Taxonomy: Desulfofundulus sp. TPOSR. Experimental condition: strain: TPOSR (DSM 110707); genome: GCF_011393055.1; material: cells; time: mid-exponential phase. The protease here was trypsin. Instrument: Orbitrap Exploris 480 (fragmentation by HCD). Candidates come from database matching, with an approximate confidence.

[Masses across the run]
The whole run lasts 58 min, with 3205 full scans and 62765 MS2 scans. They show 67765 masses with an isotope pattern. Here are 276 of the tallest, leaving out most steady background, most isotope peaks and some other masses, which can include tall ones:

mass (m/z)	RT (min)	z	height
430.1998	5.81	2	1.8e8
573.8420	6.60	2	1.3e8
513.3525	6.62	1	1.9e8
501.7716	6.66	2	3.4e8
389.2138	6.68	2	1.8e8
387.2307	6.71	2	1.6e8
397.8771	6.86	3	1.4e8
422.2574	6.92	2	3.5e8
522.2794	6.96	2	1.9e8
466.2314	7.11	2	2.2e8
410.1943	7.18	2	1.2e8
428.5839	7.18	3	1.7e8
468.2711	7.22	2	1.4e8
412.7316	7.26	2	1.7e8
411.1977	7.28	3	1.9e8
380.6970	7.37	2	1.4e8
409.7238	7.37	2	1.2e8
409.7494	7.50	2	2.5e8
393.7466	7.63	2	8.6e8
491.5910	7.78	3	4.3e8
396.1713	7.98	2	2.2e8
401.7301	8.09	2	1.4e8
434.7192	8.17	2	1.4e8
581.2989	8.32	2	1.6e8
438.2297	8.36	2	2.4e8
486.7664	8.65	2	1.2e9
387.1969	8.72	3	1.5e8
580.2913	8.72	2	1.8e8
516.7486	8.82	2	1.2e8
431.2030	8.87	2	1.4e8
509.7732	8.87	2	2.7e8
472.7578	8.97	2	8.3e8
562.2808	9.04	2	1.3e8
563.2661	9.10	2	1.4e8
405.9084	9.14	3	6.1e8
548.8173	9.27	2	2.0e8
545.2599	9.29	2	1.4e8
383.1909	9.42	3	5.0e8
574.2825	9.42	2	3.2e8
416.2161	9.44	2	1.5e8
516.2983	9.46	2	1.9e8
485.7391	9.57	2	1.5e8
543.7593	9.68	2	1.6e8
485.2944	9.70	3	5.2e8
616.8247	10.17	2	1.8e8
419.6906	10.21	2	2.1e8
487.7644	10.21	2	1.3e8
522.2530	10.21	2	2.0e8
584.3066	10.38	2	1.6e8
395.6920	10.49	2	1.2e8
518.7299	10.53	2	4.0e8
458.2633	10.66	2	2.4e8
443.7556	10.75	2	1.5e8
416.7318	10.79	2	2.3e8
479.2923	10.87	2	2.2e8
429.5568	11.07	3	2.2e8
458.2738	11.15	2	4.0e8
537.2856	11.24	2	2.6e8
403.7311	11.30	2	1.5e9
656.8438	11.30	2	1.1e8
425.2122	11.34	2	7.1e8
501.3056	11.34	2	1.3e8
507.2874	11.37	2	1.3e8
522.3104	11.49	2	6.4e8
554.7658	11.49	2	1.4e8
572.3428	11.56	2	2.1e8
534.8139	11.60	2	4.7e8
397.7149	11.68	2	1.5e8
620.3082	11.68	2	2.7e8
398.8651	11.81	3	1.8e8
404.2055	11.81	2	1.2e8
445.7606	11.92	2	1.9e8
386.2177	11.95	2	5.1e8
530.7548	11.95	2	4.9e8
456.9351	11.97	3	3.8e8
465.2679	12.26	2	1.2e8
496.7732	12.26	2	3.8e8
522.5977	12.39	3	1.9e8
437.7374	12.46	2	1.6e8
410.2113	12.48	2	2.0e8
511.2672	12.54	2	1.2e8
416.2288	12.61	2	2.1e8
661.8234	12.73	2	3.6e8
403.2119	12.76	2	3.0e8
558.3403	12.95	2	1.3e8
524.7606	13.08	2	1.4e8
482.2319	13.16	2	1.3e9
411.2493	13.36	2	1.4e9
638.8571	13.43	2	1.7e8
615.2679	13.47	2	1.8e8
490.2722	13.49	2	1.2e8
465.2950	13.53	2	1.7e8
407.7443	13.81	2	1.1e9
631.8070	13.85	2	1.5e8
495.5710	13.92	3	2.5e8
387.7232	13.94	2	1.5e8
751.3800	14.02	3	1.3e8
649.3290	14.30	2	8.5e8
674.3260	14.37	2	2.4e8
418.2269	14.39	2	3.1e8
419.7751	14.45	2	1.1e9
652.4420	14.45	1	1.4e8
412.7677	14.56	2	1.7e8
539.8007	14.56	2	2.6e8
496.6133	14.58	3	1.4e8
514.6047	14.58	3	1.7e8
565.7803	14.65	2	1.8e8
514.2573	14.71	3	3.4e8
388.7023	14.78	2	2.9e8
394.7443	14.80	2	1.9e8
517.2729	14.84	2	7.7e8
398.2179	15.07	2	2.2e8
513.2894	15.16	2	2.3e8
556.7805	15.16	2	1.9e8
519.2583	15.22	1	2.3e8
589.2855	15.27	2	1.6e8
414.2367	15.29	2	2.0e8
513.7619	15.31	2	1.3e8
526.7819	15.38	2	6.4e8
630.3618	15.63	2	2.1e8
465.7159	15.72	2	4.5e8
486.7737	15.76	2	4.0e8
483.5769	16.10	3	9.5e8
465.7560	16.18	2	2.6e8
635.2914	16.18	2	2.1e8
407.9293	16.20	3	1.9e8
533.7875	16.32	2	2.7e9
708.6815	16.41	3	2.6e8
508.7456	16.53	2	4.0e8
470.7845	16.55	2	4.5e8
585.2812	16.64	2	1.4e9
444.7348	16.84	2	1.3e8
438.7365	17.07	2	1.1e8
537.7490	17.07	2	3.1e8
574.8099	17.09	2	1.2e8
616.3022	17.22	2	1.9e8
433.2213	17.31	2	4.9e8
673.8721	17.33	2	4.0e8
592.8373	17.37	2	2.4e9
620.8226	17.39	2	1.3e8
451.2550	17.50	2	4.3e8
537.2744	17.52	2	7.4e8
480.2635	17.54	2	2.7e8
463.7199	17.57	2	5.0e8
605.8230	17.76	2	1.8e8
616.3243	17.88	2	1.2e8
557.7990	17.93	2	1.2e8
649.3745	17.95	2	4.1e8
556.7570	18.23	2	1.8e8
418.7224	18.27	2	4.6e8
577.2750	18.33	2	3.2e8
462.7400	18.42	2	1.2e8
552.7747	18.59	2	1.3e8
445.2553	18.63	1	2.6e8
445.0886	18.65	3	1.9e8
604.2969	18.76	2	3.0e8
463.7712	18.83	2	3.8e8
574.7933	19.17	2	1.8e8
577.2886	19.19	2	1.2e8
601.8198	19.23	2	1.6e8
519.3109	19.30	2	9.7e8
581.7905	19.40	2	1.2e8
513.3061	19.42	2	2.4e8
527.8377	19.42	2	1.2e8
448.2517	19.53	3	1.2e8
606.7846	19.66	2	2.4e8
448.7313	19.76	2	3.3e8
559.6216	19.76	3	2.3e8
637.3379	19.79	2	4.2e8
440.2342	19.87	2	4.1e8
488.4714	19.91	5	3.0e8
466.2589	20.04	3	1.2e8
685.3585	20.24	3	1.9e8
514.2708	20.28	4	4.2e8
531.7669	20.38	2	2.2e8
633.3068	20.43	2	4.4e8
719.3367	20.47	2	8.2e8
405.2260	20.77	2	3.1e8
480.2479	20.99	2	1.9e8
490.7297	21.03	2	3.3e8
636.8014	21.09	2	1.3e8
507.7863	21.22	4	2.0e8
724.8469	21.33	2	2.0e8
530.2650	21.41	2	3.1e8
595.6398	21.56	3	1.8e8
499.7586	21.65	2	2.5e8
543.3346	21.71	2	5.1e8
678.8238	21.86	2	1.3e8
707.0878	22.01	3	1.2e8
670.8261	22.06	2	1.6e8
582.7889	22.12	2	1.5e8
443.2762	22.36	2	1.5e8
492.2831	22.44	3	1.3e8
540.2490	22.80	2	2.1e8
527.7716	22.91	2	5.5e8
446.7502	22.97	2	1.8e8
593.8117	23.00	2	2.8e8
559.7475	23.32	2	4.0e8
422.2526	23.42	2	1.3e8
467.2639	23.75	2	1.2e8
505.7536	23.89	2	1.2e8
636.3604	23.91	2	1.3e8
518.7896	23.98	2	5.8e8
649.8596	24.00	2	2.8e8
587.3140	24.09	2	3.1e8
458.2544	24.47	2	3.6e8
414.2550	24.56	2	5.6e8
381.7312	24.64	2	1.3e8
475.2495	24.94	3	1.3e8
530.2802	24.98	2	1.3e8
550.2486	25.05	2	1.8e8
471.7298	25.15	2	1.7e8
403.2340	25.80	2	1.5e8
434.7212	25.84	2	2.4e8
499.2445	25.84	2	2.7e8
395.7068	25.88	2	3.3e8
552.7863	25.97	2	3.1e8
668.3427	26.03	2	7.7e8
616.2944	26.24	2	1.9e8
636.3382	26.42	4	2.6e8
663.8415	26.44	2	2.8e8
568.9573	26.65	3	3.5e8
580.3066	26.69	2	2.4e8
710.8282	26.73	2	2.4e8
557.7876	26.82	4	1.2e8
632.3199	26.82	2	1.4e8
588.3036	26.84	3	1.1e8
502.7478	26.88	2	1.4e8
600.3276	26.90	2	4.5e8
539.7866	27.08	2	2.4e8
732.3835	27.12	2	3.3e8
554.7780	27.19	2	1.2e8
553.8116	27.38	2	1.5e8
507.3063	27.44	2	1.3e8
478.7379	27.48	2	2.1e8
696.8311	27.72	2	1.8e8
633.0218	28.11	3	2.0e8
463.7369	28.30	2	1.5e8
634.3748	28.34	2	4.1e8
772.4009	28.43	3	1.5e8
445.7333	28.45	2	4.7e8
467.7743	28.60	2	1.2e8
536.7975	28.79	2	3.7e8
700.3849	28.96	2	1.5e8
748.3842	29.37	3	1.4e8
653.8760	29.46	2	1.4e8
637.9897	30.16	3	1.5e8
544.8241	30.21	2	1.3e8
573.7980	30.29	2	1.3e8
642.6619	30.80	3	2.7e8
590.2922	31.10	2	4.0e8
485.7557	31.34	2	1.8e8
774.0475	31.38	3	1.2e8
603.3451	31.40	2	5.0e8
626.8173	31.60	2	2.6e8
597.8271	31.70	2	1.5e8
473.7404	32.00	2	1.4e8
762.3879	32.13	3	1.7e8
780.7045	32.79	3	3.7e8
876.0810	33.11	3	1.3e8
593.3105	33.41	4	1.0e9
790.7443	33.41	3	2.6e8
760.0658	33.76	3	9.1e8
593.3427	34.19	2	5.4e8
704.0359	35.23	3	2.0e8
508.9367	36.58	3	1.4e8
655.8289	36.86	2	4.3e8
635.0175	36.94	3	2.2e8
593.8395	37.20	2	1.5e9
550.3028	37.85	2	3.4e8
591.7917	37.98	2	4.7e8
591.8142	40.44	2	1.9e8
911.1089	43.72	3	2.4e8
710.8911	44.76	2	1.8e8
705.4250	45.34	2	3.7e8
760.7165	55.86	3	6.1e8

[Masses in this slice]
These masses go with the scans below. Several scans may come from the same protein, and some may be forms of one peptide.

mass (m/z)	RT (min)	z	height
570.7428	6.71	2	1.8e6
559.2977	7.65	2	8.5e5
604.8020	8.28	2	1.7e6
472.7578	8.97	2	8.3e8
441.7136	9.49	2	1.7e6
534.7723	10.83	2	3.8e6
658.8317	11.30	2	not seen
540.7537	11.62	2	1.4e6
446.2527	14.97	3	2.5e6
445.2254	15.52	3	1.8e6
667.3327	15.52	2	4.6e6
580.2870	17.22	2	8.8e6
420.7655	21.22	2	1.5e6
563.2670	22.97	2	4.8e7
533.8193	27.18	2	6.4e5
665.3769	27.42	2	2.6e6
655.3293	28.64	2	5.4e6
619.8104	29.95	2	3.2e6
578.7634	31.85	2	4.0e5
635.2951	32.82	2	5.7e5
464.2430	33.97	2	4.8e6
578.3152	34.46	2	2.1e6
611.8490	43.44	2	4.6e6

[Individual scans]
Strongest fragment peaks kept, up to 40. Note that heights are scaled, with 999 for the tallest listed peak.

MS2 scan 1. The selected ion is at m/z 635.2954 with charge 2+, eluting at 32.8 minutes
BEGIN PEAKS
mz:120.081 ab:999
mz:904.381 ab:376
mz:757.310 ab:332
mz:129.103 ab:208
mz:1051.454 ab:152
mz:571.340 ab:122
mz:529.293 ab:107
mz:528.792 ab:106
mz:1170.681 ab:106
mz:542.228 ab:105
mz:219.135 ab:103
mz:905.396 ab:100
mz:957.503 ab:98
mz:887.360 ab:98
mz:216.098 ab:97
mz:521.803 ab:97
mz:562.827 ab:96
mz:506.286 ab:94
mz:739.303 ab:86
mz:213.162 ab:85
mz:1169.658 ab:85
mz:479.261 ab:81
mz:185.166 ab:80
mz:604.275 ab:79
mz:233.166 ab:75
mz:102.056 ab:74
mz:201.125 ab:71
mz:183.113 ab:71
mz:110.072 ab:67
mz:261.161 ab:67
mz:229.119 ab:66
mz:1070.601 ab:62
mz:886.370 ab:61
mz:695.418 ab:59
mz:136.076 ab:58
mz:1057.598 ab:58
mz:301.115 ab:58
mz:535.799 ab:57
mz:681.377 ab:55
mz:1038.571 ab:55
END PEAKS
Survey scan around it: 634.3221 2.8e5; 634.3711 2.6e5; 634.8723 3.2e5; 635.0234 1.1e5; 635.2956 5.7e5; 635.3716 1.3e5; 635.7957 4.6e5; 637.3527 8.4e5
Suggested sequence: QGDPGSSQFFIS, probability 85%
From: Protein translocase subunit SecA (secA, A0A1M6BYY3, Desulfofundulus thermosubterraneus)
Annotation: {"immonium F": 120.08, "y2-H2O": 201.13, "int SQ": 216.10, "y2": 219.14, "int FI-CO": 233.17, "int FI": 261.16, "b3": 301.12, "b6": 542.23, "int PGSSQF": 604.28, "b8-H2O": 739.30, "b8": 757.31, "b9-H2O": 886.37, "b9-NH3": 887.36, "b9": 904.38, "b10": 1051.45}

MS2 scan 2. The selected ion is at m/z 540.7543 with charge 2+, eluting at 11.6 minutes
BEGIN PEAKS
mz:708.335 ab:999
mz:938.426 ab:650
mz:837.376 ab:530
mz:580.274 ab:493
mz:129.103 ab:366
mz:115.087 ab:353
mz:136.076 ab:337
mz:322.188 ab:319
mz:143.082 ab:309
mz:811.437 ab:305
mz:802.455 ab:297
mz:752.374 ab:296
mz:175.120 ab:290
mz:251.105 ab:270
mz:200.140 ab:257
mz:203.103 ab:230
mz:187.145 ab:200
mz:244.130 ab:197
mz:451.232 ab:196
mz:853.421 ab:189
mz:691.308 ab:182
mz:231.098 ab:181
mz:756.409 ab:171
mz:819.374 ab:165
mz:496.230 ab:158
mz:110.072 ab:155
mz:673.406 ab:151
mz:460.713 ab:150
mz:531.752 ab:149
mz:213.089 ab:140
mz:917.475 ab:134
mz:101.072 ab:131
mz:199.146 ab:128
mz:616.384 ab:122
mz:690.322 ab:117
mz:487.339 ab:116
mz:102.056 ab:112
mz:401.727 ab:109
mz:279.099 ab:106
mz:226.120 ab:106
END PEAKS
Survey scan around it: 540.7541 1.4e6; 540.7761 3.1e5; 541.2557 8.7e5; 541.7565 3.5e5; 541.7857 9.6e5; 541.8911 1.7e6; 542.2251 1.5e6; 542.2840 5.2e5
Suggested sequence: AATEQEEFR, probability 99%
From: Protein translocase subunit SecA (secA, A0A1M6BYY3, Desulfofundulus thermosubterraneus)
Annotation: {"immonium Q": 101.07, "immonium E": 102.06, "a2": 115.09, "b2": 143.08, "y1": 175.12, "int TE-CO": 203.10, "int TE-H2O": 213.09, "b3-H2O": 226.12, "int TE": 231.10, "b3": 244.13, "y2": 322.19, "y3": 451.23, "y7-H2O^2+": 460.71, "y8-H2O^2+": 496.23, "p-H2O^2+": 531.75, "y4": 580.27, "y5-H2O": 690.32, "y5-NH3": 691.31, "y5": 708.34, "y6-H2O": 819.37, "y6": 837.38, "y7": 938.43}

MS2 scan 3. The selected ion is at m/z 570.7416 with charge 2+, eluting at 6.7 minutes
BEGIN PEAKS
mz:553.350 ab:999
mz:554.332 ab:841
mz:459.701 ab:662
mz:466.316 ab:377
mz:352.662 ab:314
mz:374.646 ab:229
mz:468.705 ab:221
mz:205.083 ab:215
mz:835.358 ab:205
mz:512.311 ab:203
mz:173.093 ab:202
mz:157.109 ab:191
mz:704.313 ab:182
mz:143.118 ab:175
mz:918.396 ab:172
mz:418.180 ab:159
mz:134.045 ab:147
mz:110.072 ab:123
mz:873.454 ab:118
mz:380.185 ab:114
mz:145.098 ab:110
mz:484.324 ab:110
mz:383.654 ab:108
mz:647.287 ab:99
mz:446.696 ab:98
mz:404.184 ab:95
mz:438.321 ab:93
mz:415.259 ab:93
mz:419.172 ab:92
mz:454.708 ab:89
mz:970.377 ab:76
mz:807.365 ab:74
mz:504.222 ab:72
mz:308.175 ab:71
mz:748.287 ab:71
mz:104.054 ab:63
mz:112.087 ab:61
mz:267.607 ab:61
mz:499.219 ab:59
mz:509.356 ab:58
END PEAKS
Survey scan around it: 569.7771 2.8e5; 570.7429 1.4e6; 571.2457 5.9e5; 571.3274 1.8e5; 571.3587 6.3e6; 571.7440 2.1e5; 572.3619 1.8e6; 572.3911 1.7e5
Suggested sequence: AVHSHDGMTAD, probability 99%
From: GMP synthase [glutamine-hydrolyzing] (guaA, A0A1M6IVY8, Desulfofundulus thermosubterraneus)
Annotation: {"immonium M": 104.05, "immonium H": 110.07, "y1": 134.05, "a2": 143.12, "y2": 205.08, "b3": 308.18, "b7^2+": 352.66, "b8^2+": 418.18, "b9-H2O^2+": 459.70, "b9^2+": 468.71, "b10^2+": 504.22, "b6": 647.29, "b7": 704.31, "a8": 807.37, "b8": 835.36, "b9-H2O": 918.40, "y9": 970.38}

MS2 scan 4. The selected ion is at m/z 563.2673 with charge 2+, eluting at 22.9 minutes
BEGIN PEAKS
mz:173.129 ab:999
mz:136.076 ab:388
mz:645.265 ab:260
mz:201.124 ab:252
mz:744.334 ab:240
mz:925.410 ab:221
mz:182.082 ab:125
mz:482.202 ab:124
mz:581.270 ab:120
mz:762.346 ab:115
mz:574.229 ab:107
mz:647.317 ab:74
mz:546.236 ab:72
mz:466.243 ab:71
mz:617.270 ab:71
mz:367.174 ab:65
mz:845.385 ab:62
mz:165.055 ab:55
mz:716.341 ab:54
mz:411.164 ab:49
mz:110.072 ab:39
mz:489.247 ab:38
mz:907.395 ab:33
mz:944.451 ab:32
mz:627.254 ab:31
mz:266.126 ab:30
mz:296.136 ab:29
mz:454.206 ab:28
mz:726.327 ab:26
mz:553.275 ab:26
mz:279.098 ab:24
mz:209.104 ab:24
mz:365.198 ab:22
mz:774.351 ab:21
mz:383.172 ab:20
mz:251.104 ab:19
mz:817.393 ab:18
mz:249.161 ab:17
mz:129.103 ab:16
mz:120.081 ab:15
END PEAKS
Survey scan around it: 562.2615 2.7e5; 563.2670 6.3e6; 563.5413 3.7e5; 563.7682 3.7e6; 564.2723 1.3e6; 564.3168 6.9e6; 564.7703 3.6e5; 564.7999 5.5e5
Suggested sequence: SLYDTGHAVY, probability 99%
From: CoB--CoM heterodisulfide reductase subunit C (SAMN02745219_00974, A0A1M6DMA6, Desulfofundulus thermosubterraneus)
Annotation: {"immonium H": 110.07, "immonium Y": 136.08, "a2": 173.13, "y1": 182.08, "b2": 201.12, "int HA": 209.10, "int YD-CO": 251.10, "int GHA": 266.13, "int YD": 279.10, "int TGH": 296.14, "int GHAV": 365.20, "int TGHA": 367.17, "int DTGH": 411.16, "y8-H2O^2+": 454.21, "y4": 489.25, "y6": 647.32, "y7-H2O": 744.33, "y7": 762.35, "b7": 774.35, "a8": 817.39, "b8": 845.39, "y8-H2O": 907.40, "y8": 925.41, "b9": 944.45}

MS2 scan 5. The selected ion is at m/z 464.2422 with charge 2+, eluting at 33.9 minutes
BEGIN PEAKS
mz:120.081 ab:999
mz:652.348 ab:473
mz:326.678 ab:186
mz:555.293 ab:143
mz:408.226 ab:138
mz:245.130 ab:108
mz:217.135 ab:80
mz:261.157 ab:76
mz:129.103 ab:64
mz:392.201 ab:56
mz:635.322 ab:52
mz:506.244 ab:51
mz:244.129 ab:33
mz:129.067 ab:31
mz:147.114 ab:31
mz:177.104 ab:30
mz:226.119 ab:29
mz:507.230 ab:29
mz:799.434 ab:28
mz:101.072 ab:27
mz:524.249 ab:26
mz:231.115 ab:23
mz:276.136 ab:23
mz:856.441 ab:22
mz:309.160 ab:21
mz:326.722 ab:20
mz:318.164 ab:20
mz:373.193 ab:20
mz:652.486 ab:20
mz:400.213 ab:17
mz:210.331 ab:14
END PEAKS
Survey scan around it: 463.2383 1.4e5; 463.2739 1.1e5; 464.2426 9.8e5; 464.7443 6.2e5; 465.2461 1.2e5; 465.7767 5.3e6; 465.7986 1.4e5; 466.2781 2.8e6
Suggested sequence: AGFPFFNK, probability 99%
From: CoB--CoM heterodisulfide reductase subunit C (SAMN02745219_00974, A0A1M6DMA6, Desulfofundulus thermosubterraneus)
Annotation: {"a2": 101.07, "immonium F": 120.08, "b2": 129.07, "y1-H2O": 129.10, "y1": 147.11, "int FP-CO": 217.14, "y2-NH3": 244.13, "int FP": 245.13, "y2": 261.16, "b3": 276.14, "y5-NH3^2+": 318.16, "y5^2+": 326.68, "b4": 373.19, "int FPF": 392.20, "y6^2+": 400.21, "y3": 408.23, "int PFFN": 506.24, "y4": 555.29, "y5-NH3": 635.32, "y5": 652.35, "y7": 856.44}

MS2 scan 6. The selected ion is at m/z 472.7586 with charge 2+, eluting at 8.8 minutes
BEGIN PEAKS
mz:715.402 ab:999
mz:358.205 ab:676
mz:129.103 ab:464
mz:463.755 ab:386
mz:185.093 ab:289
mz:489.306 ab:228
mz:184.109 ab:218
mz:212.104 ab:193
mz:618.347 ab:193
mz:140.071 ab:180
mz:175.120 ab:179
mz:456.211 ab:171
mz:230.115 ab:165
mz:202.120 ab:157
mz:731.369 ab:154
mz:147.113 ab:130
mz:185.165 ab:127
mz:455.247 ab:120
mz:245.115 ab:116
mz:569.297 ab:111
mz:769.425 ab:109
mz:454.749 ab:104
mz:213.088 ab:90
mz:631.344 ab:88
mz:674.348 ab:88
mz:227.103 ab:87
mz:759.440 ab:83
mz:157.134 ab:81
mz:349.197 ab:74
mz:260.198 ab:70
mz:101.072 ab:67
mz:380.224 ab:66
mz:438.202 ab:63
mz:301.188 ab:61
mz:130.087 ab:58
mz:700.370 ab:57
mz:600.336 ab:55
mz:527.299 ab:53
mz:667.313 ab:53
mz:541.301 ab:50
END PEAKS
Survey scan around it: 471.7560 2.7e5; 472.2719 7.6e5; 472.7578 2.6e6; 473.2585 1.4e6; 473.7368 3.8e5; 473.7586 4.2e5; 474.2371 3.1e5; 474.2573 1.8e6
Suggested sequence: QTPETQIK, probability 99%
From: 3-hydroxyacyl-CoA dehydrogenase (SAMN02745219_01818, A0A1M6GSR3, Desulfofundulus thermosubterraneus)
Annotation: {"a1": 101.07, "y1-H2O": 129.10, "y1-NH3": 130.09, "y1": 147.11, "a2": 202.12, "b2-H2O": 212.10, "b2-NH3": 213.09, "int PE": 227.10, "b2": 230.12, "y2": 260.20, "y6-H2O^2+": 349.20, "y6^2+": 358.21, "b4-H2O": 438.20, "b4": 456.21, "p-H2O^2+": 463.76, "y4": 489.31, "int PETQI": 569.30, "y5-H2O": 600.34, "y5": 618.35, "b6-H2O": 667.31, "y6": 715.40}

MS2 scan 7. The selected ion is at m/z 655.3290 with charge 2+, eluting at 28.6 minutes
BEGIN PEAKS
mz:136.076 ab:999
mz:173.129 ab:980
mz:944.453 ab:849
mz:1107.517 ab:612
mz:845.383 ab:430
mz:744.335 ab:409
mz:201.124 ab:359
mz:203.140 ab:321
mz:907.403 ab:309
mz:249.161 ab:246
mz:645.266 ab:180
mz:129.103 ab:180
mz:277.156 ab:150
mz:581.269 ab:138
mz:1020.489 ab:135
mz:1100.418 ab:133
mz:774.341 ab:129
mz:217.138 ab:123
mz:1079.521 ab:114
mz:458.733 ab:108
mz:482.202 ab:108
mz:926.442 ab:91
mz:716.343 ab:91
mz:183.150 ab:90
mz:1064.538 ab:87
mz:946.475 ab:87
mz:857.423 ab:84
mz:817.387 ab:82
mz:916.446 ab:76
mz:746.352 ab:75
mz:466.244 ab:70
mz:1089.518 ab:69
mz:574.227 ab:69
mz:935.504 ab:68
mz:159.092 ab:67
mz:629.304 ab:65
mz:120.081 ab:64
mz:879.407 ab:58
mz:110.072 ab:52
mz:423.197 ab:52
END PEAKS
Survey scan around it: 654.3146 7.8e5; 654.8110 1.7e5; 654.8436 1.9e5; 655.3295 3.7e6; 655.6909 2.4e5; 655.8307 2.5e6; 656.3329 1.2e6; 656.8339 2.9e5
Against scan 4, the neutral mass is about 184.12 Da heavier. Shared peaks include scan 4's b2, b7, b8 and b9. Shifted by that mass: scan 4's y7 to 946.48 (y9 here).
Suggested sequence: SLYDTGHAVYLA, probability 99%
From: CoB--CoM heterodisulfide reductase subunit C (SAMN02745219_00974, A0A1M6DMA6, Desulfofundulus thermosubterraneus)
Annotation: {"immonium H": 110.07, "immonium Y": 136.08, "a2": 173.13, "b2": 201.12, "y2": 203.14, "int LY-CO": 249.16, "int LY": 277.16, "b8^2+": 423.20, "a7": 746.35, "b7": 774.34, "a8": 817.39, "b8": 845.38, "b9-H2O": 926.44, "b9": 944.45, "y9": 946.48, "a10": 1079.52, "b10": 1107.52}

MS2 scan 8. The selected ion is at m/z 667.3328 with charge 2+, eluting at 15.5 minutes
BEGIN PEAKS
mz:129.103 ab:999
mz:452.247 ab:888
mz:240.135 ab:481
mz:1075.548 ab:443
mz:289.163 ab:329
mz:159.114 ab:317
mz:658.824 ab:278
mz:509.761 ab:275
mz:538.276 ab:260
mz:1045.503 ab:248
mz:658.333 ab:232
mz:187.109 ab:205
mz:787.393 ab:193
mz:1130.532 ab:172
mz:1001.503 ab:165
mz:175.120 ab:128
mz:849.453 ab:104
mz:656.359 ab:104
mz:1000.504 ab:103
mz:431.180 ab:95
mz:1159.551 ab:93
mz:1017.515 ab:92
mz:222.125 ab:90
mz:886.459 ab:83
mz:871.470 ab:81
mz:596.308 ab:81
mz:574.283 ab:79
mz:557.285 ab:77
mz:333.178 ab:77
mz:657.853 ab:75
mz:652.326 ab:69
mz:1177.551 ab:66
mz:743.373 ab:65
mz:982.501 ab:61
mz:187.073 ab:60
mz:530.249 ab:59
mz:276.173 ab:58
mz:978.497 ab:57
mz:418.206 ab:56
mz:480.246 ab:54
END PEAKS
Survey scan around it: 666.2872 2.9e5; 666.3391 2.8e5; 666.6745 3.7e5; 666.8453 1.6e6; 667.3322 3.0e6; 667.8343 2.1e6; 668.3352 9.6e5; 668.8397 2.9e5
Suggested sequence: SVEDVMVRENR, probability 99%
From: Thiamine thiazole synthase (thi4, A0A1M6K7G9, Desulfofundulus thermosubterraneus)
Annotation: {"a2": 159.11, "y1": 175.12, "b2": 187.11, "y2": 289.16, "y3": 418.21, "b4": 431.18, "y7^2+": 452.25, "y8^2+": 509.76, "b5": 530.25, "y4-NH3": 557.29, "y9^2+": 574.28, "p-H2O^2+": 658.33, "p-NH3^2+": 658.82, "y6-NH3": 787.39, "y7-NH3": 886.46, "y8-H2O": 1000.50, "a9": 1017.52, "b9": 1045.50, "y9-NH3": 1130.53, "b10": 1159.55}

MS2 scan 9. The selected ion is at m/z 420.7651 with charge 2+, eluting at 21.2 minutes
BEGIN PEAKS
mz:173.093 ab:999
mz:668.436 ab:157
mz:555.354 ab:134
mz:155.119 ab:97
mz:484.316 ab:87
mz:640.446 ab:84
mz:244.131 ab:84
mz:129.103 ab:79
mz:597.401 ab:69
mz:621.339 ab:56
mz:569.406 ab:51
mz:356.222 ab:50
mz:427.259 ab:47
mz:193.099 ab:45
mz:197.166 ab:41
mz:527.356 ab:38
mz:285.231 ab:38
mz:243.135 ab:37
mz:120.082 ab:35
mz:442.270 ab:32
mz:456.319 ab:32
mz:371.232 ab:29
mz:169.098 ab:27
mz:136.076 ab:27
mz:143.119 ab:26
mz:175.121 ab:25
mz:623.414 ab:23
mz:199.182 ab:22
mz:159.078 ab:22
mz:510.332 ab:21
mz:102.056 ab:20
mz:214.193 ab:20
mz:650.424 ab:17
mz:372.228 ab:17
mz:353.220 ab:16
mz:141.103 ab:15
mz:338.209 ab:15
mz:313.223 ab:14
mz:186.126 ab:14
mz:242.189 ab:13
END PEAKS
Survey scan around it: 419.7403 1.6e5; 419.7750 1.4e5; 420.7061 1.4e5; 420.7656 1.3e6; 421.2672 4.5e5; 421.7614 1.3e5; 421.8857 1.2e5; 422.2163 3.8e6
Suggested sequence: KIEIIAPG, probability 98%
From: Uncharacterized protein (SAMN02745219_02005, A0A1M6HG52, Desulfofundulus thermosubterraneus)
Annotation: {"immonium E": 102.06, "int AP-CO": 141.10, "int AP": 169.10, "y2": 173.09, "a2": 214.19, "b2": 242.19, "int IE": 243.14, "y3": 244.13, "int IEI-H2O": 338.21, "b3-H2O": 353.22, "int IEI": 356.22, "b3": 371.23, "int EIIA": 427.26, "a4": 456.32, "b4": 484.32, "a5": 569.41, "b5": 597.40, "a6": 640.45, "b6-H2O": 650.42, "b6": 668.44}

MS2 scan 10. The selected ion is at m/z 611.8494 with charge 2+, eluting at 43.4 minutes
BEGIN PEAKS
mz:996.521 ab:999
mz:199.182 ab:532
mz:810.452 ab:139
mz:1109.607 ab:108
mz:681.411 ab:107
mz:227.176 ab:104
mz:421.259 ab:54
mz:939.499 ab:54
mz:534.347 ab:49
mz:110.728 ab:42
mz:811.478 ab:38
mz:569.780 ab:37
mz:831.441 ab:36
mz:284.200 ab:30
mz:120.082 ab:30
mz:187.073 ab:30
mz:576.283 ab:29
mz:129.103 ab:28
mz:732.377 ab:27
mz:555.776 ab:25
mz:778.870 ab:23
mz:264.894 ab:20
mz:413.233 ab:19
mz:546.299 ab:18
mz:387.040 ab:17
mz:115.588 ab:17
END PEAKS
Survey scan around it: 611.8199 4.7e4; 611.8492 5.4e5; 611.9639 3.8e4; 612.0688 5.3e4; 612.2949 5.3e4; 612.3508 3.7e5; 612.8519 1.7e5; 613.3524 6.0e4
Suggested sequence: IIGEEFIRVF, probability 99%
From: GMP synthase [glutamine-hydrolyzing] (guaA, A0A1M6IVY8, Desulfofundulus thermosubterraneus)
Annotation: {"immonium F": 120.08, "int GE": 187.07, "a2": 199.18, "b2": 227.18, "b3": 284.20, "y3": 421.26, "y4": 534.35, "y9-H2O^2+": 546.30, "y5": 681.41, "y6": 810.45, "y7": 939.50, "y8": 996.52, "y9": 1109.61}

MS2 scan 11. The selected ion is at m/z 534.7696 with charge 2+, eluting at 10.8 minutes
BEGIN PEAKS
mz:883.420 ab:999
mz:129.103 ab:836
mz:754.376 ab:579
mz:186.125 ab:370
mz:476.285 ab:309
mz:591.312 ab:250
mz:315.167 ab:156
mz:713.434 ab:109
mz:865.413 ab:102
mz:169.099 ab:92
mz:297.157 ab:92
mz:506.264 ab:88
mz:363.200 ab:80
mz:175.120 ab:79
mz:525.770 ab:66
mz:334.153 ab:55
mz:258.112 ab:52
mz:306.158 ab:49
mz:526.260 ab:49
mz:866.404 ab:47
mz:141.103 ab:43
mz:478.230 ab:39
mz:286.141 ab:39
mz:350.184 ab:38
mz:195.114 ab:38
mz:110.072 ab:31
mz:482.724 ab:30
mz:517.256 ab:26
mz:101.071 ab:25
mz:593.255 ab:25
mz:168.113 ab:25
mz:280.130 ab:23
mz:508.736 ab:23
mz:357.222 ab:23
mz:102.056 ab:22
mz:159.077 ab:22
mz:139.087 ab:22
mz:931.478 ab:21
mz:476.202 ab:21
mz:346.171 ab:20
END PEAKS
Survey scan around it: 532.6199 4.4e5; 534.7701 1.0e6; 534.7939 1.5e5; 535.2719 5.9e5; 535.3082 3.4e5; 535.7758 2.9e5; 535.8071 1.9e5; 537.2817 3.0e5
Suggested sequence: GKEYDLSTR, probability 90%
From: Heterodisulfide reductase subunit B (SAMN02745219_00921, A0A1M6DIG8, Desulfofundulus thermosubterraneus)
Annotation: {"immonium E": 102.06, "b2-H2O": 168.11, "b2-NH3": 169.10, "y1": 175.12, "b2": 186.13, "b3-H2O": 297.16, "b3": 315.17, "y3-NH3": 346.17, "y3": 363.20, "y4": 476.29, "b4": 478.23, "y8^2+": 506.26, "p-H2O^2+": 525.77, "p-NH3^2+": 526.26, "y5": 591.31, "b5": 593.26, "y6": 754.38, "y7-H2O": 865.41, "y7": 883.42}

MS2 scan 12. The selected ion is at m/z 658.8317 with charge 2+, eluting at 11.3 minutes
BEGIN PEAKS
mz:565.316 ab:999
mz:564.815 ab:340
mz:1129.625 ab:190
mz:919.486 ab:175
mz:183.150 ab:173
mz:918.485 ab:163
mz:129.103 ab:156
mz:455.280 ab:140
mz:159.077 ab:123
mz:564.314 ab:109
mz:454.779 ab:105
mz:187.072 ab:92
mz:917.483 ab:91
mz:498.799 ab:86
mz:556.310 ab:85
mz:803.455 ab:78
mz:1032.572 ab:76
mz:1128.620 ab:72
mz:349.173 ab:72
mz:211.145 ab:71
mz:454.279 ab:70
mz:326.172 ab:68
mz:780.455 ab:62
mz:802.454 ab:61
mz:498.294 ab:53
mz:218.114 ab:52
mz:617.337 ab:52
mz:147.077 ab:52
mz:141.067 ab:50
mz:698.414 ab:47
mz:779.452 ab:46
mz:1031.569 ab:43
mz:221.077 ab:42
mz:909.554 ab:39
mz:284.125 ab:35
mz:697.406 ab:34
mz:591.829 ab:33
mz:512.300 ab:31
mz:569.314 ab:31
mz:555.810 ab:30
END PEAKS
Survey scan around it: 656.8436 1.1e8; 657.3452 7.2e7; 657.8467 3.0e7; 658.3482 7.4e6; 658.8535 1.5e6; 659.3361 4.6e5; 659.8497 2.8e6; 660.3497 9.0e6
Suggested sequence: YHEKEAEIVAQ, probability 25%
From: Protein translocase subunit SecA (secA, A0A1M6BYY3, Desulfofundulus thermosubterraneus), if the peptide is right
Annotation: {"y1": 147.08, "y2": 218.11}

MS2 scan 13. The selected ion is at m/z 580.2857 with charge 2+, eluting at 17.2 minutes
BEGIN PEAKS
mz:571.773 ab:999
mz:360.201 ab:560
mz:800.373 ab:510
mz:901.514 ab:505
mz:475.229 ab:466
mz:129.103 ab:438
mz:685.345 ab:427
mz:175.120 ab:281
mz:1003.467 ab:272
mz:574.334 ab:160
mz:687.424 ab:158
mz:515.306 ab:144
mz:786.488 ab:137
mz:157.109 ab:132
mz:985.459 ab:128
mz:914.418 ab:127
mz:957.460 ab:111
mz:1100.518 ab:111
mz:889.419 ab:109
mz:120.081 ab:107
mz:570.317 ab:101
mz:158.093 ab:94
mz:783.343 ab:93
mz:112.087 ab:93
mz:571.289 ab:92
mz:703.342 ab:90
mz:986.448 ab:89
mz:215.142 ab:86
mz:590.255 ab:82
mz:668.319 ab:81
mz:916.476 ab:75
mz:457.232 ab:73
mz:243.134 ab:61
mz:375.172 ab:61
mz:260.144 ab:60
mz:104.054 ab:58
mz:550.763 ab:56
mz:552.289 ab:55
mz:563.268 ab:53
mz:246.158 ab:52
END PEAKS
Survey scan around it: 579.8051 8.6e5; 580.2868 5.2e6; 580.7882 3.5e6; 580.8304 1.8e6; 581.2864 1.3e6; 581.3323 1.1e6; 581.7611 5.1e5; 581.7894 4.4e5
Suggested sequence: RNWLDDNAR, probability 99%
From: Protein translocase subunit SecA (secA, A0A1M6BYY3, Desulfofundulus thermosubterraneus)
Annotation: {"immonium R-NH3": 112.09, "y1-H2O": 157.11, "y1-NH3": 158.09, "y1": 175.12, "y2": 246.16, "y3": 360.20, "b3": 457.23, "y4": 475.23, "b4": 570.32, "p-NH3^2+": 571.77, "y5": 590.26, "b5-NH3": 668.32, "b5": 685.35, "y6": 703.34, "b6-NH3": 783.34, "b6": 800.37, "y7": 889.42, "b7": 914.42, "a8": 957.46, "b8": 985.46, "y8-NH3": 986.45, "y8": 1003.47}

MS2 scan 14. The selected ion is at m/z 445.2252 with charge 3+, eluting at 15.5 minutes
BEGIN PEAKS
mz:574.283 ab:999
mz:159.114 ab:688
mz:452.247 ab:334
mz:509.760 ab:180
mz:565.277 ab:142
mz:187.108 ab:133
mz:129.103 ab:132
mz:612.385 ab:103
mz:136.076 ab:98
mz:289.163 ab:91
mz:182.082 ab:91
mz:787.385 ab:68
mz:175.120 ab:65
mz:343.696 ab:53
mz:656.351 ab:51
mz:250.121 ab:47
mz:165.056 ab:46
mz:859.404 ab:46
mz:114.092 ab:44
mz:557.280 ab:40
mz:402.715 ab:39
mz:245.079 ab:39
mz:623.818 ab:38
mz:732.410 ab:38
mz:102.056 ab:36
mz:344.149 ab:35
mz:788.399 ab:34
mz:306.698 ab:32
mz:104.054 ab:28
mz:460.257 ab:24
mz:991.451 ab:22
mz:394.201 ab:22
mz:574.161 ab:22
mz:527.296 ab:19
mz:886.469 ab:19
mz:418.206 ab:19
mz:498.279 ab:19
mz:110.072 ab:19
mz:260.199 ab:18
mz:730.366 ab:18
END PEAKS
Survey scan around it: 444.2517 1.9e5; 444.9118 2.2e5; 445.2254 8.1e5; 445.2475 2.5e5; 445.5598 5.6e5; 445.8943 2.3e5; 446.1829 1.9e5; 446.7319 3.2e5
Same neutral mass as scan 8, at another charge and at about the same time. The peaks in common include that scan's b2, y1, y2, y3, y7^2+, y8^2+ and y9^2+.
Suggested sequence: SVEDVMVRENR, probability 99%
From: Thiamine thiazole synthase (thi4, A0A1M6K7G9, Desulfofundulus thermosubterraneus)
Annotation: {"immonium E": 102.06, "immonium M": 104.05, "a2": 159.11, "y1": 175.12, "b2": 187.11, "int ED": 245.08, "y2": 289.16, "int VED": 344.15, "y6-NH3^2+": 394.20, "y6^2+": 402.72, "y3": 418.21, "y7^2+": 452.25, "y8^2+": 509.76, "y4-NH3": 557.28, "y9-H2O^2+": 565.28, "y9^2+": 574.28, "y10^2+": 623.82, "y5-NH3": 656.35, "y6-NH3": 787.39, "y7-NH3": 886.47}

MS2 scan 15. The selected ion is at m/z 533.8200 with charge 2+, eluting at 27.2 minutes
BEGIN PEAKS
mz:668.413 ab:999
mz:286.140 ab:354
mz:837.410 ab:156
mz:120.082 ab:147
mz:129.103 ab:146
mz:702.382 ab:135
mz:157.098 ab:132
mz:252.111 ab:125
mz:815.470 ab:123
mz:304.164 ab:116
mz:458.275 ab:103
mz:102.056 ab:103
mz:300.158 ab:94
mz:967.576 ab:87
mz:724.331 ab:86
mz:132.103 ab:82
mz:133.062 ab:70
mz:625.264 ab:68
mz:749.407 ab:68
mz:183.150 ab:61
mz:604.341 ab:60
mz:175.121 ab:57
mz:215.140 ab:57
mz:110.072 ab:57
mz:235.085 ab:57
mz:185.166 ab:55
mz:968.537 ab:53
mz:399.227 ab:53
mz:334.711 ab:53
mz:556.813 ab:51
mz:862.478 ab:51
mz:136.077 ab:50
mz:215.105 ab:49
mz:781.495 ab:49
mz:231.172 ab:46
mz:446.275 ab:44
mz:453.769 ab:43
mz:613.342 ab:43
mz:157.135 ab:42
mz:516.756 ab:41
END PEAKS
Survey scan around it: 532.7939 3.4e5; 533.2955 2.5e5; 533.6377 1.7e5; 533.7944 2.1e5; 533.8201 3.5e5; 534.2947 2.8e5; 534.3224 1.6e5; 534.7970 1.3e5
Suggested sequence: VGELPLPSVR, probability 99%
From: Replication restart protein PriA (priA, A0A1M6BQB5, Desulfofundulus thermosubterraneus)
Annotation: {"immonium E": 102.06, "a2": 129.10, "b2": 157.10, "y1": 175.12, "b3": 286.14, "int GEL": 300.16, "y6^2+": 334.71, "b4": 399.23, "y4": 458.28, "y6": 668.41, "y7": 781.50, "y9": 967.58}

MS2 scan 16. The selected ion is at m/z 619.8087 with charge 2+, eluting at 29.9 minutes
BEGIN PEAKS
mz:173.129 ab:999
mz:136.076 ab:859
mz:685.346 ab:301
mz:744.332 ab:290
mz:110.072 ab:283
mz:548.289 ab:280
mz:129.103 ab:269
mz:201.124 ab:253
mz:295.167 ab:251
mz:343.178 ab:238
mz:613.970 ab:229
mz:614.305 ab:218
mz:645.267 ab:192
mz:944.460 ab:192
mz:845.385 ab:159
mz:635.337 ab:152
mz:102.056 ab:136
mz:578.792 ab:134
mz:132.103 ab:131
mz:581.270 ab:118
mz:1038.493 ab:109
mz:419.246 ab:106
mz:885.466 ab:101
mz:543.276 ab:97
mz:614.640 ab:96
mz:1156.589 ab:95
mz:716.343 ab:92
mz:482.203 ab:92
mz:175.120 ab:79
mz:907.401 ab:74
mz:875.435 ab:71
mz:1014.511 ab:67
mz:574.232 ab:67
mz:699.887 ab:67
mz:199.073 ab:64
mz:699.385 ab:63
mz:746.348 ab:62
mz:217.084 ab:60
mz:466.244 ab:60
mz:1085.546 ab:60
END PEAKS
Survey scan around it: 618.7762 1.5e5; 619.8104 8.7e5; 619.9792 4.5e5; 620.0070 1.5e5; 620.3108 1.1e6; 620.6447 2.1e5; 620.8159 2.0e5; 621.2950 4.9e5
Against scan 7, the neutral mass is about 71.04 Da lighter. The peaks in common include that scan's b2, b8 and b9. Shifted by that mass: scan 7's y2 to 132.10 (y1 here), y9 to 875.44 (y8 here).
Suggested sequence: SLYDTGHAVYL, probability 99%
From: CoB--CoM heterodisulfide reductase subunit C (SAMN02745219_00974, A0A1M6DMA6, Desulfofundulus thermosubterraneus)
Annotation: {"immonium H": 110.07, "y1": 132.10, "immonium Y": 136.08, "a2": 173.13, "int DT-H2O": 199.07, "b2": 201.12, "int DT": 217.08, "y2": 295.17, "b8": 845.39, "y8": 875.44, "b9": 944.46, "y9": 1038.49}

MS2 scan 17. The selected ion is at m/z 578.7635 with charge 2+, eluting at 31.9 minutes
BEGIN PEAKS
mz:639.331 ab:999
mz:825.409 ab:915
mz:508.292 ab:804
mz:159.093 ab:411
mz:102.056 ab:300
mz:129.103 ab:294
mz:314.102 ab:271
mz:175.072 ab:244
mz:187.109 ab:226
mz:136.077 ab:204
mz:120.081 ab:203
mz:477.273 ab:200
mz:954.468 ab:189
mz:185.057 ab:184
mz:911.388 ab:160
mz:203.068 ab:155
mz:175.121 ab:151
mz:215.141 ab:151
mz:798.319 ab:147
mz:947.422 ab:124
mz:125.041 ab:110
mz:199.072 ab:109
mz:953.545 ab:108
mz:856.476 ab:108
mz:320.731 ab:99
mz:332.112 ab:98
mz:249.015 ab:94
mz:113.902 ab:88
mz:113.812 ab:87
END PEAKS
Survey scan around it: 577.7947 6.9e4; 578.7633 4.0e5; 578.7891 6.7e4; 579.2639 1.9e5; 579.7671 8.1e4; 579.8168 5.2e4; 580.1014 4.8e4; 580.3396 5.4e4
Suggested sequence: DSEWMGRIY, probability 99%
From: Protein translocase subunit SecA (secA, A0A1M6BYY3, Desulfofundulus thermosubterraneus)
Annotation: {"immonium E": 102.06, "immonium Y": 136.08, "immonium W": 159.09, "a2": 175.07, "b2-H2O": 185.06, "b2": 203.07, "b3-H2O": 314.10, "b3": 332.11, "y4": 508.29, "y5": 639.33, "y6": 825.41, "y7": 954.47}

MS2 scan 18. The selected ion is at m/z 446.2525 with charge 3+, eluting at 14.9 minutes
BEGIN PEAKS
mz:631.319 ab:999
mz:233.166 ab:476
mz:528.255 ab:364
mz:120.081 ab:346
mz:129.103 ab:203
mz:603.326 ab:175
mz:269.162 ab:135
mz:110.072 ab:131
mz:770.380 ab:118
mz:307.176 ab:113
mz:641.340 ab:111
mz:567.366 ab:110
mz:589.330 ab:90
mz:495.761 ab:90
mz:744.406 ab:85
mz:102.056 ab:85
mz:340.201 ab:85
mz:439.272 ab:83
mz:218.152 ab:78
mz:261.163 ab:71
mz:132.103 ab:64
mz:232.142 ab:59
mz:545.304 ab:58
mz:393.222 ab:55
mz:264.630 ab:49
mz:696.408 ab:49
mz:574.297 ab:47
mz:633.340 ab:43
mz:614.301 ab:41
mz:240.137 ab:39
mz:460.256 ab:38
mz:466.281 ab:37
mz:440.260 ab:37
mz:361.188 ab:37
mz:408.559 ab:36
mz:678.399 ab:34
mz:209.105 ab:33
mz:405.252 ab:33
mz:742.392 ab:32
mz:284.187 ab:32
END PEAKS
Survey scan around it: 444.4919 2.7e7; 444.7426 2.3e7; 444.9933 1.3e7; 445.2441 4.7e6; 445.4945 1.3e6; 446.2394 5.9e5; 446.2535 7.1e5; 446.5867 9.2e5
Suggested sequence: LQVYHELGKHI, probability 50%
From: CBS domain-containing protein (GFC01_05255, A0A6N7IQ37, Desulfofundulus thermobenzoicus), if the peptide is right
Annotation: {"immonium E": 102.06, "immonium H": 110.07, "y1": 132.10, "y2": 269.16, "y5^2+": 284.19, "y6-NH3^2+": 340.20, "y10^3+": 408.56, "y5": 567.37, "b10^2+": 603.33, "b5": 641.34, "y6-H2O": 678.40, "y6": 696.41, "a6": 742.39, "b6": 770.38}

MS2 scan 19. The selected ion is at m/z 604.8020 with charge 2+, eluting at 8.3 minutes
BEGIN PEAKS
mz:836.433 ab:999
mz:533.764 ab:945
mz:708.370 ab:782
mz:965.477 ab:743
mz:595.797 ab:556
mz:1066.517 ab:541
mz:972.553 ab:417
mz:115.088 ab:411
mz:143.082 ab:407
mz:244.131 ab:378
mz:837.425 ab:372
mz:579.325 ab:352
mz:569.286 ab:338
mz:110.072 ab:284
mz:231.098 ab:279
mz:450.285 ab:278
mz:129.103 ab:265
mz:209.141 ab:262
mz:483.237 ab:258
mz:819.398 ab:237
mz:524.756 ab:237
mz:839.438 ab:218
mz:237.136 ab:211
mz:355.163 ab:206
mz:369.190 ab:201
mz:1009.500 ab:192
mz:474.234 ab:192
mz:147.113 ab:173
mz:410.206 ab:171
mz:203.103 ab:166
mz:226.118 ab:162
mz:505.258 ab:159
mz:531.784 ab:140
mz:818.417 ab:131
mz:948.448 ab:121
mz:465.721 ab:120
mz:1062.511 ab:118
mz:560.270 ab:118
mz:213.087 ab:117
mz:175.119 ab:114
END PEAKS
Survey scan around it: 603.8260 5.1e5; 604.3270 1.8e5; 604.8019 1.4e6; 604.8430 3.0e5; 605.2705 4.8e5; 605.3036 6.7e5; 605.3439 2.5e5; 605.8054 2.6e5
Against scan 2, this peptide measures about 128.10 Da heavier. Recurring here: scan 2's b2 and b3. Moved by the same mass: scan 2's y2 to 450.29 (y3 here), y3 to 579.33 (y4 here), y4 to 708.37 (y5 here), y5 to 836.43 (y6 here), y6 to 965.48 (y7 here).
Suggested sequence: AATEQEEFRK, probability 99%
From: Protein translocase subunit SecA (secA, A0A1M6BYY3, Desulfofundulus thermosubterraneus)
Annotation: {"a2": 115.09, "y1-H2O": 129.10, "b2": 143.08, "y1": 147.11, "int TE-CO": 203.10, "int TE-H2O": 213.09, "b3-H2O": 226.12, "int TE": 231.10, "b3": 244.13, "b4-H2O": 355.16, "y6-NH3^2+": 410.21, "y3": 450.29, "y7-H2O^2+": 474.23, "y7^2+": 483.24, "y8-H2O^2+": 524.76, "y8^2+": 533.76, "y9-H2O^2+": 560.27, "y9^2+": 569.29, "y4": 579.33, "p-H2O^2+": 595.80, "y5": 708.37, "y6-H2O": 818.42, "y6-NH3": 819.40, "y6": 836.43, "y7-NH3": 948.45, "y7": 965.48, "y8": 1066.52}

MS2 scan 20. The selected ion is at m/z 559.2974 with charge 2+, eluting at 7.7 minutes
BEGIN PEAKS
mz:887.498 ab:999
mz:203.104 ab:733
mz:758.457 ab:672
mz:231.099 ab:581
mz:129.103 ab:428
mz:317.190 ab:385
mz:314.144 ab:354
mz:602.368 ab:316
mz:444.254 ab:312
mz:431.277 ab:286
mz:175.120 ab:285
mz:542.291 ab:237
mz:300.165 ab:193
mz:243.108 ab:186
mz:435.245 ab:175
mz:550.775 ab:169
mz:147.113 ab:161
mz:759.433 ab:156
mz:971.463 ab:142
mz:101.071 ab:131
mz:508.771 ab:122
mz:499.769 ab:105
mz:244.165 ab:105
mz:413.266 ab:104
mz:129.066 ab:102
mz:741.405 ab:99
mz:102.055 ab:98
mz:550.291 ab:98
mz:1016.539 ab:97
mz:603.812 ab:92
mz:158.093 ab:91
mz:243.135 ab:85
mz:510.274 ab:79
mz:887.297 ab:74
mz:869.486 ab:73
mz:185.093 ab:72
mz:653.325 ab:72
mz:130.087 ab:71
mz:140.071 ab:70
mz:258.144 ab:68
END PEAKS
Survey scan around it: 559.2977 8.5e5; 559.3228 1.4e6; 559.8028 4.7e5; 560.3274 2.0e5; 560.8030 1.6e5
Suggested sequence: TEEGVARVEK, probability 99%
From: Protein translocase subunit SecA (secA, A0A1M6BYY3, Desulfofundulus thermosubterraneus)
Annotation: {"immonium E": 102.06, "y1-H2O": 129.10, "y1-NH3": 130.09, "y1": 147.11, "a2": 203.10, "b2": 231.10, "y2-H2O": 258.14, "y8-H2O^2+": 435.25, "y8^2+": 444.25, "y9-H2O^2+": 499.77, "y9^2+": 508.77, "p-H2O^2+": 550.29, "p-NH3^2+": 550.78, "y5": 602.37, "y7": 758.46, "y8-H2O": 869.49, "y8": 887.50, "b9": 971.46, "y9": 1016.54}

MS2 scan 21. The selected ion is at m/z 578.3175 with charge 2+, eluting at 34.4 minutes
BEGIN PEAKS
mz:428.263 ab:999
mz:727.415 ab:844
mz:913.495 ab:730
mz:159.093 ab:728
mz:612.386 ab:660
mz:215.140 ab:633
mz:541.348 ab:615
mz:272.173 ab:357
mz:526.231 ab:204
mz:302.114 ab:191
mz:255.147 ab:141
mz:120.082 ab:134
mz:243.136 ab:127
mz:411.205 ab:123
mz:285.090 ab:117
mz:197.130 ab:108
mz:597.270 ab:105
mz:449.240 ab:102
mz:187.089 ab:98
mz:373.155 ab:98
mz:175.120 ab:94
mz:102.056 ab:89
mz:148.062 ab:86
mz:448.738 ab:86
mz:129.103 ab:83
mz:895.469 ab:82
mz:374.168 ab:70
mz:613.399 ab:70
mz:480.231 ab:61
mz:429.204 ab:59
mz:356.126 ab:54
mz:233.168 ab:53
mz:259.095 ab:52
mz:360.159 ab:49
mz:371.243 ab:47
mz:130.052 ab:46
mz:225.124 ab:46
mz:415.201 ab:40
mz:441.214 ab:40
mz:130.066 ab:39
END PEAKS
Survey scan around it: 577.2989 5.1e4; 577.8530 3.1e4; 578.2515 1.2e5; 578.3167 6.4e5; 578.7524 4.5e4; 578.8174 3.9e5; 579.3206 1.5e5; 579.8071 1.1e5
Suggested sequence: ELWDAIGVPR, probability 99%
From: 3-hydroxyacyl-CoA dehydrogenase (SAMN02745219_01818, A0A1M6GSR3, Desulfofundulus thermosubterraneus)
Annotation: {"a1": 102.06, "immonium W": 159.09, "y1": 175.12, "int VP": 197.13, "a2": 215.14, "b2-H2O": 225.12, "b2": 243.14, "y2-NH3": 255.15, "y2": 272.17, "int WD": 302.11, "y3": 371.24, "int WDA": 373.16, "b3-H2O": 411.21, "int LWD": 415.20, "y4": 428.26, "y8-NH3^2+": 448.74, "b4-H2O": 526.23, "y5": 541.35, "b5-H2O": 597.27, "y6": 612.39, "y7": 727.42, "y8": 913.50}

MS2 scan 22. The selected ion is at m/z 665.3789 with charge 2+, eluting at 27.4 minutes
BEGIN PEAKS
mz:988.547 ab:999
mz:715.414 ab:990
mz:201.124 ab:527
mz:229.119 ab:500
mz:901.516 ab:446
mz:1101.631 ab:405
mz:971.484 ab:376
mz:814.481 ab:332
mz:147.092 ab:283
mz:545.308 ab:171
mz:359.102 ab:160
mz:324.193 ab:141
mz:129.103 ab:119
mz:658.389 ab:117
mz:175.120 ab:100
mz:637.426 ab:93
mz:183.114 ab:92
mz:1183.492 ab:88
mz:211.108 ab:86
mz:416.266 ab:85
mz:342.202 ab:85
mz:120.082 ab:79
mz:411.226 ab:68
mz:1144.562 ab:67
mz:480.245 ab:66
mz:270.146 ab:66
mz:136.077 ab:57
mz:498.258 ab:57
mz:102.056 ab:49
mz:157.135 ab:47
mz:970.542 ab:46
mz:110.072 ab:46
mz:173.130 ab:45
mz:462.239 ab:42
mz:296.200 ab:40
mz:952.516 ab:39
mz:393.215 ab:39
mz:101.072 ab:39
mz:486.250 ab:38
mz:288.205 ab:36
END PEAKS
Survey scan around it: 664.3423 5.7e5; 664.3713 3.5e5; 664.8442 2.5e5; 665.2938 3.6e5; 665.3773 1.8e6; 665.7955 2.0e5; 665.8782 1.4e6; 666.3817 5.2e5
Suggested sequence: EVISSVGLEQIR, probability 99%
From: Heterodisulfide reductase subunit B (SAMN02745219_00921, A0A1M6DIG8, Desulfofundulus thermosubterraneus)
Annotation: {"immonium Q": 101.07, "a1": 102.06, "y1": 175.12, "a2": 201.12, "b2-H2O": 211.11, "b2": 229.12, "y2": 288.21, "b3-H2O": 324.19, "b3": 342.20, "b4-H2O": 411.23, "y3": 416.27, "b5-H2O": 498.26, "y4": 545.31, "y5": 658.39, "y6": 715.41, "y7": 814.48, "y8": 901.52, "y9-H2O": 970.54, "y9": 988.55, "y10": 1101.63}

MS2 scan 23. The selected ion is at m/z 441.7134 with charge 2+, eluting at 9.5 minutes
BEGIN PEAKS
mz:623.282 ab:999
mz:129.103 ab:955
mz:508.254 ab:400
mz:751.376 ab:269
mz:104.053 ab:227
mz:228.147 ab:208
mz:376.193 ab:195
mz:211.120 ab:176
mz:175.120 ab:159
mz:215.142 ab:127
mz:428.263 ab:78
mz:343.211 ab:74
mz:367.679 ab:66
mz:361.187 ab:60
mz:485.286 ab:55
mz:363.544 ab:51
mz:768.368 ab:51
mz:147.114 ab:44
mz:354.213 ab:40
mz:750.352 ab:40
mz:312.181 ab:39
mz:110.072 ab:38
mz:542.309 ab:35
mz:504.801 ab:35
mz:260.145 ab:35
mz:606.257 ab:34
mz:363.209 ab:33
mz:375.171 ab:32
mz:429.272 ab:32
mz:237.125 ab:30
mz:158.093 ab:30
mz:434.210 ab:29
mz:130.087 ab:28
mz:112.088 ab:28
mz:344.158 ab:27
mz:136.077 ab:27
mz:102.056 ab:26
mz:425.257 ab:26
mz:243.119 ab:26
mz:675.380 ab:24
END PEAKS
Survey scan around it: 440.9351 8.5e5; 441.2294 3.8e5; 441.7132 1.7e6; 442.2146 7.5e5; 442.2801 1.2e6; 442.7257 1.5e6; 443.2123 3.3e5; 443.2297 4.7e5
Suggested sequence: MKDFGER, probability 99%
From: 3-hydroxyacyl-CoA dehydrogenase (SAMN02745219_01818, A0A1M6GSR3, Desulfofundulus thermosubterraneus)
Annotation: {"immonium E": 102.06, "immonium M": 104.05, "immonium R-NH3": 112.09, "y1-NH3": 158.09, "y1": 175.12, "b2-NH3": 243.12, "b2": 260.15, "y3-NH3": 344.16, "y3": 361.19, "y6-NH3^2+": 367.68, "b3": 375.17, "y6^2+": 376.19, "y4": 508.25, "y5-NH3": 606.26, "y5": 623.28, "y6": 751.38}

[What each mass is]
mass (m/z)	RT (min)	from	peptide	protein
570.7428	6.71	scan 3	AVHSHDGMTAD	guaA
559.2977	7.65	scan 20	TEEGVARVEK	secA
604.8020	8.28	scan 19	AATEQEEFRK	secA
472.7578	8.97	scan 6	QTPETQIK	3-hydroxyacyl-CoA dehydrogenase (A0A1M6GSR3)
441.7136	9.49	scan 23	MKDFGER	3-hydroxyacyl-CoA dehydrogenase (A0A1M6GSR3)
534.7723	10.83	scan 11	GKEYDLSTR	Heterodisulfide reductase subunit B (A0A1M6DIG8)
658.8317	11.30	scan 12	YHEKEAEIVAQ (only a guess)	secA, if the peptide is right
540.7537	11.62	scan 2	AATEQEEFR	secA
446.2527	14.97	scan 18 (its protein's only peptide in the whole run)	LQVYHELGKHI (uncertain)	CBS domain-containing protein (A0A6N7IQ37), if the peptide is right (rests on one peptide)
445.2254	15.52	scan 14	SVEDVMVRENR	thi4
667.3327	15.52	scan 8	SVEDVMVRENR	thi4
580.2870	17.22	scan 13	RNWLDDNAR	secA
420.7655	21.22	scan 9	KIEIIAPG	Uncharacterized protein (A0A1M6HG52)
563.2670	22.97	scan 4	SLYDTGHAVY	CoB--CoM heterodisulfide reductase subunit C (A0A1M6DMA6)
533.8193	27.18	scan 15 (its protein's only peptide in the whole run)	VGELPLPSVR	priA (rests on one peptide)
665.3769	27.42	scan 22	EVISSVGLEQIR	Heterodisulfide reductase subunit B (A0A1M6DIG8)
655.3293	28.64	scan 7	SLYDTGHAVYLA	CoB--CoM heterodisulfide reductase subunit C (A0A1M6DMA6)
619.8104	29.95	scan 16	SLYDTGHAVYL	CoB--CoM heterodisulfide reductase subunit C (A0A1M6DMA6)
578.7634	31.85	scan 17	DSEWMGRIY	secA
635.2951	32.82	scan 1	QGDPGSSQFFIS	secA
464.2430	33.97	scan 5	AGFPFFNK	CoB--CoM heterodisulfide reductase subunit C (A0A1M6DMA6)
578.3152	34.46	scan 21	ELWDAIGVPR	3-hydroxyacyl-CoA dehydrogenase (A0A1M6GSR3)
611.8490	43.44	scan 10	IIGEEFIRVF	guaA

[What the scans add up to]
- Scans 1, 2, 13, 17, 19 and 20: 6 peptides of Protein translocase subunit SecA (secA, A0A1M6BYY3, Desulfofundulus thermosubterraneus). These scans cover residues 6-14, 137-145, 262-271, 374-383 and 573-584 of its 879 residues. Scan 12 may belong here too.
- Scans 3 and 10: 2 peptides of GMP synthase [glutamine-hydrolyzing] (guaA, A0A1M6IVY8, Desulfofundulus thermosubterraneus). These scans cover residues 302-311 and 463-473 of its 514 residues.
- Scans 4, 5, 7 and 16: 4 peptides of CoB--CoM heterodisulfide reductase subunit C (SAMN02745219_00974, A0A1M6DMA6, Desulfofundulus thermosubterraneus). These scans cover residues 50-57 and 123-134 of its 184 residues.
- Scans 6, 21 and 23: 3 peptides of 3-hydroxyacyl-CoA dehydrogenase (SAMN02745219_01818, A0A1M6GSR3, Desulfofundulus thermosubterraneus). These scans cover residues 187-193, 406-415 and 639-646 of its 807 residues.
- Scans 11 and 22: 2 peptides of Heterodisulfide reductase subunit B (SAMN02745219_00921, A0A1M6DIG8, Desulfofundulus thermosubterraneus). These scans cover residues 15-23 and 120-131 of its 285 residues.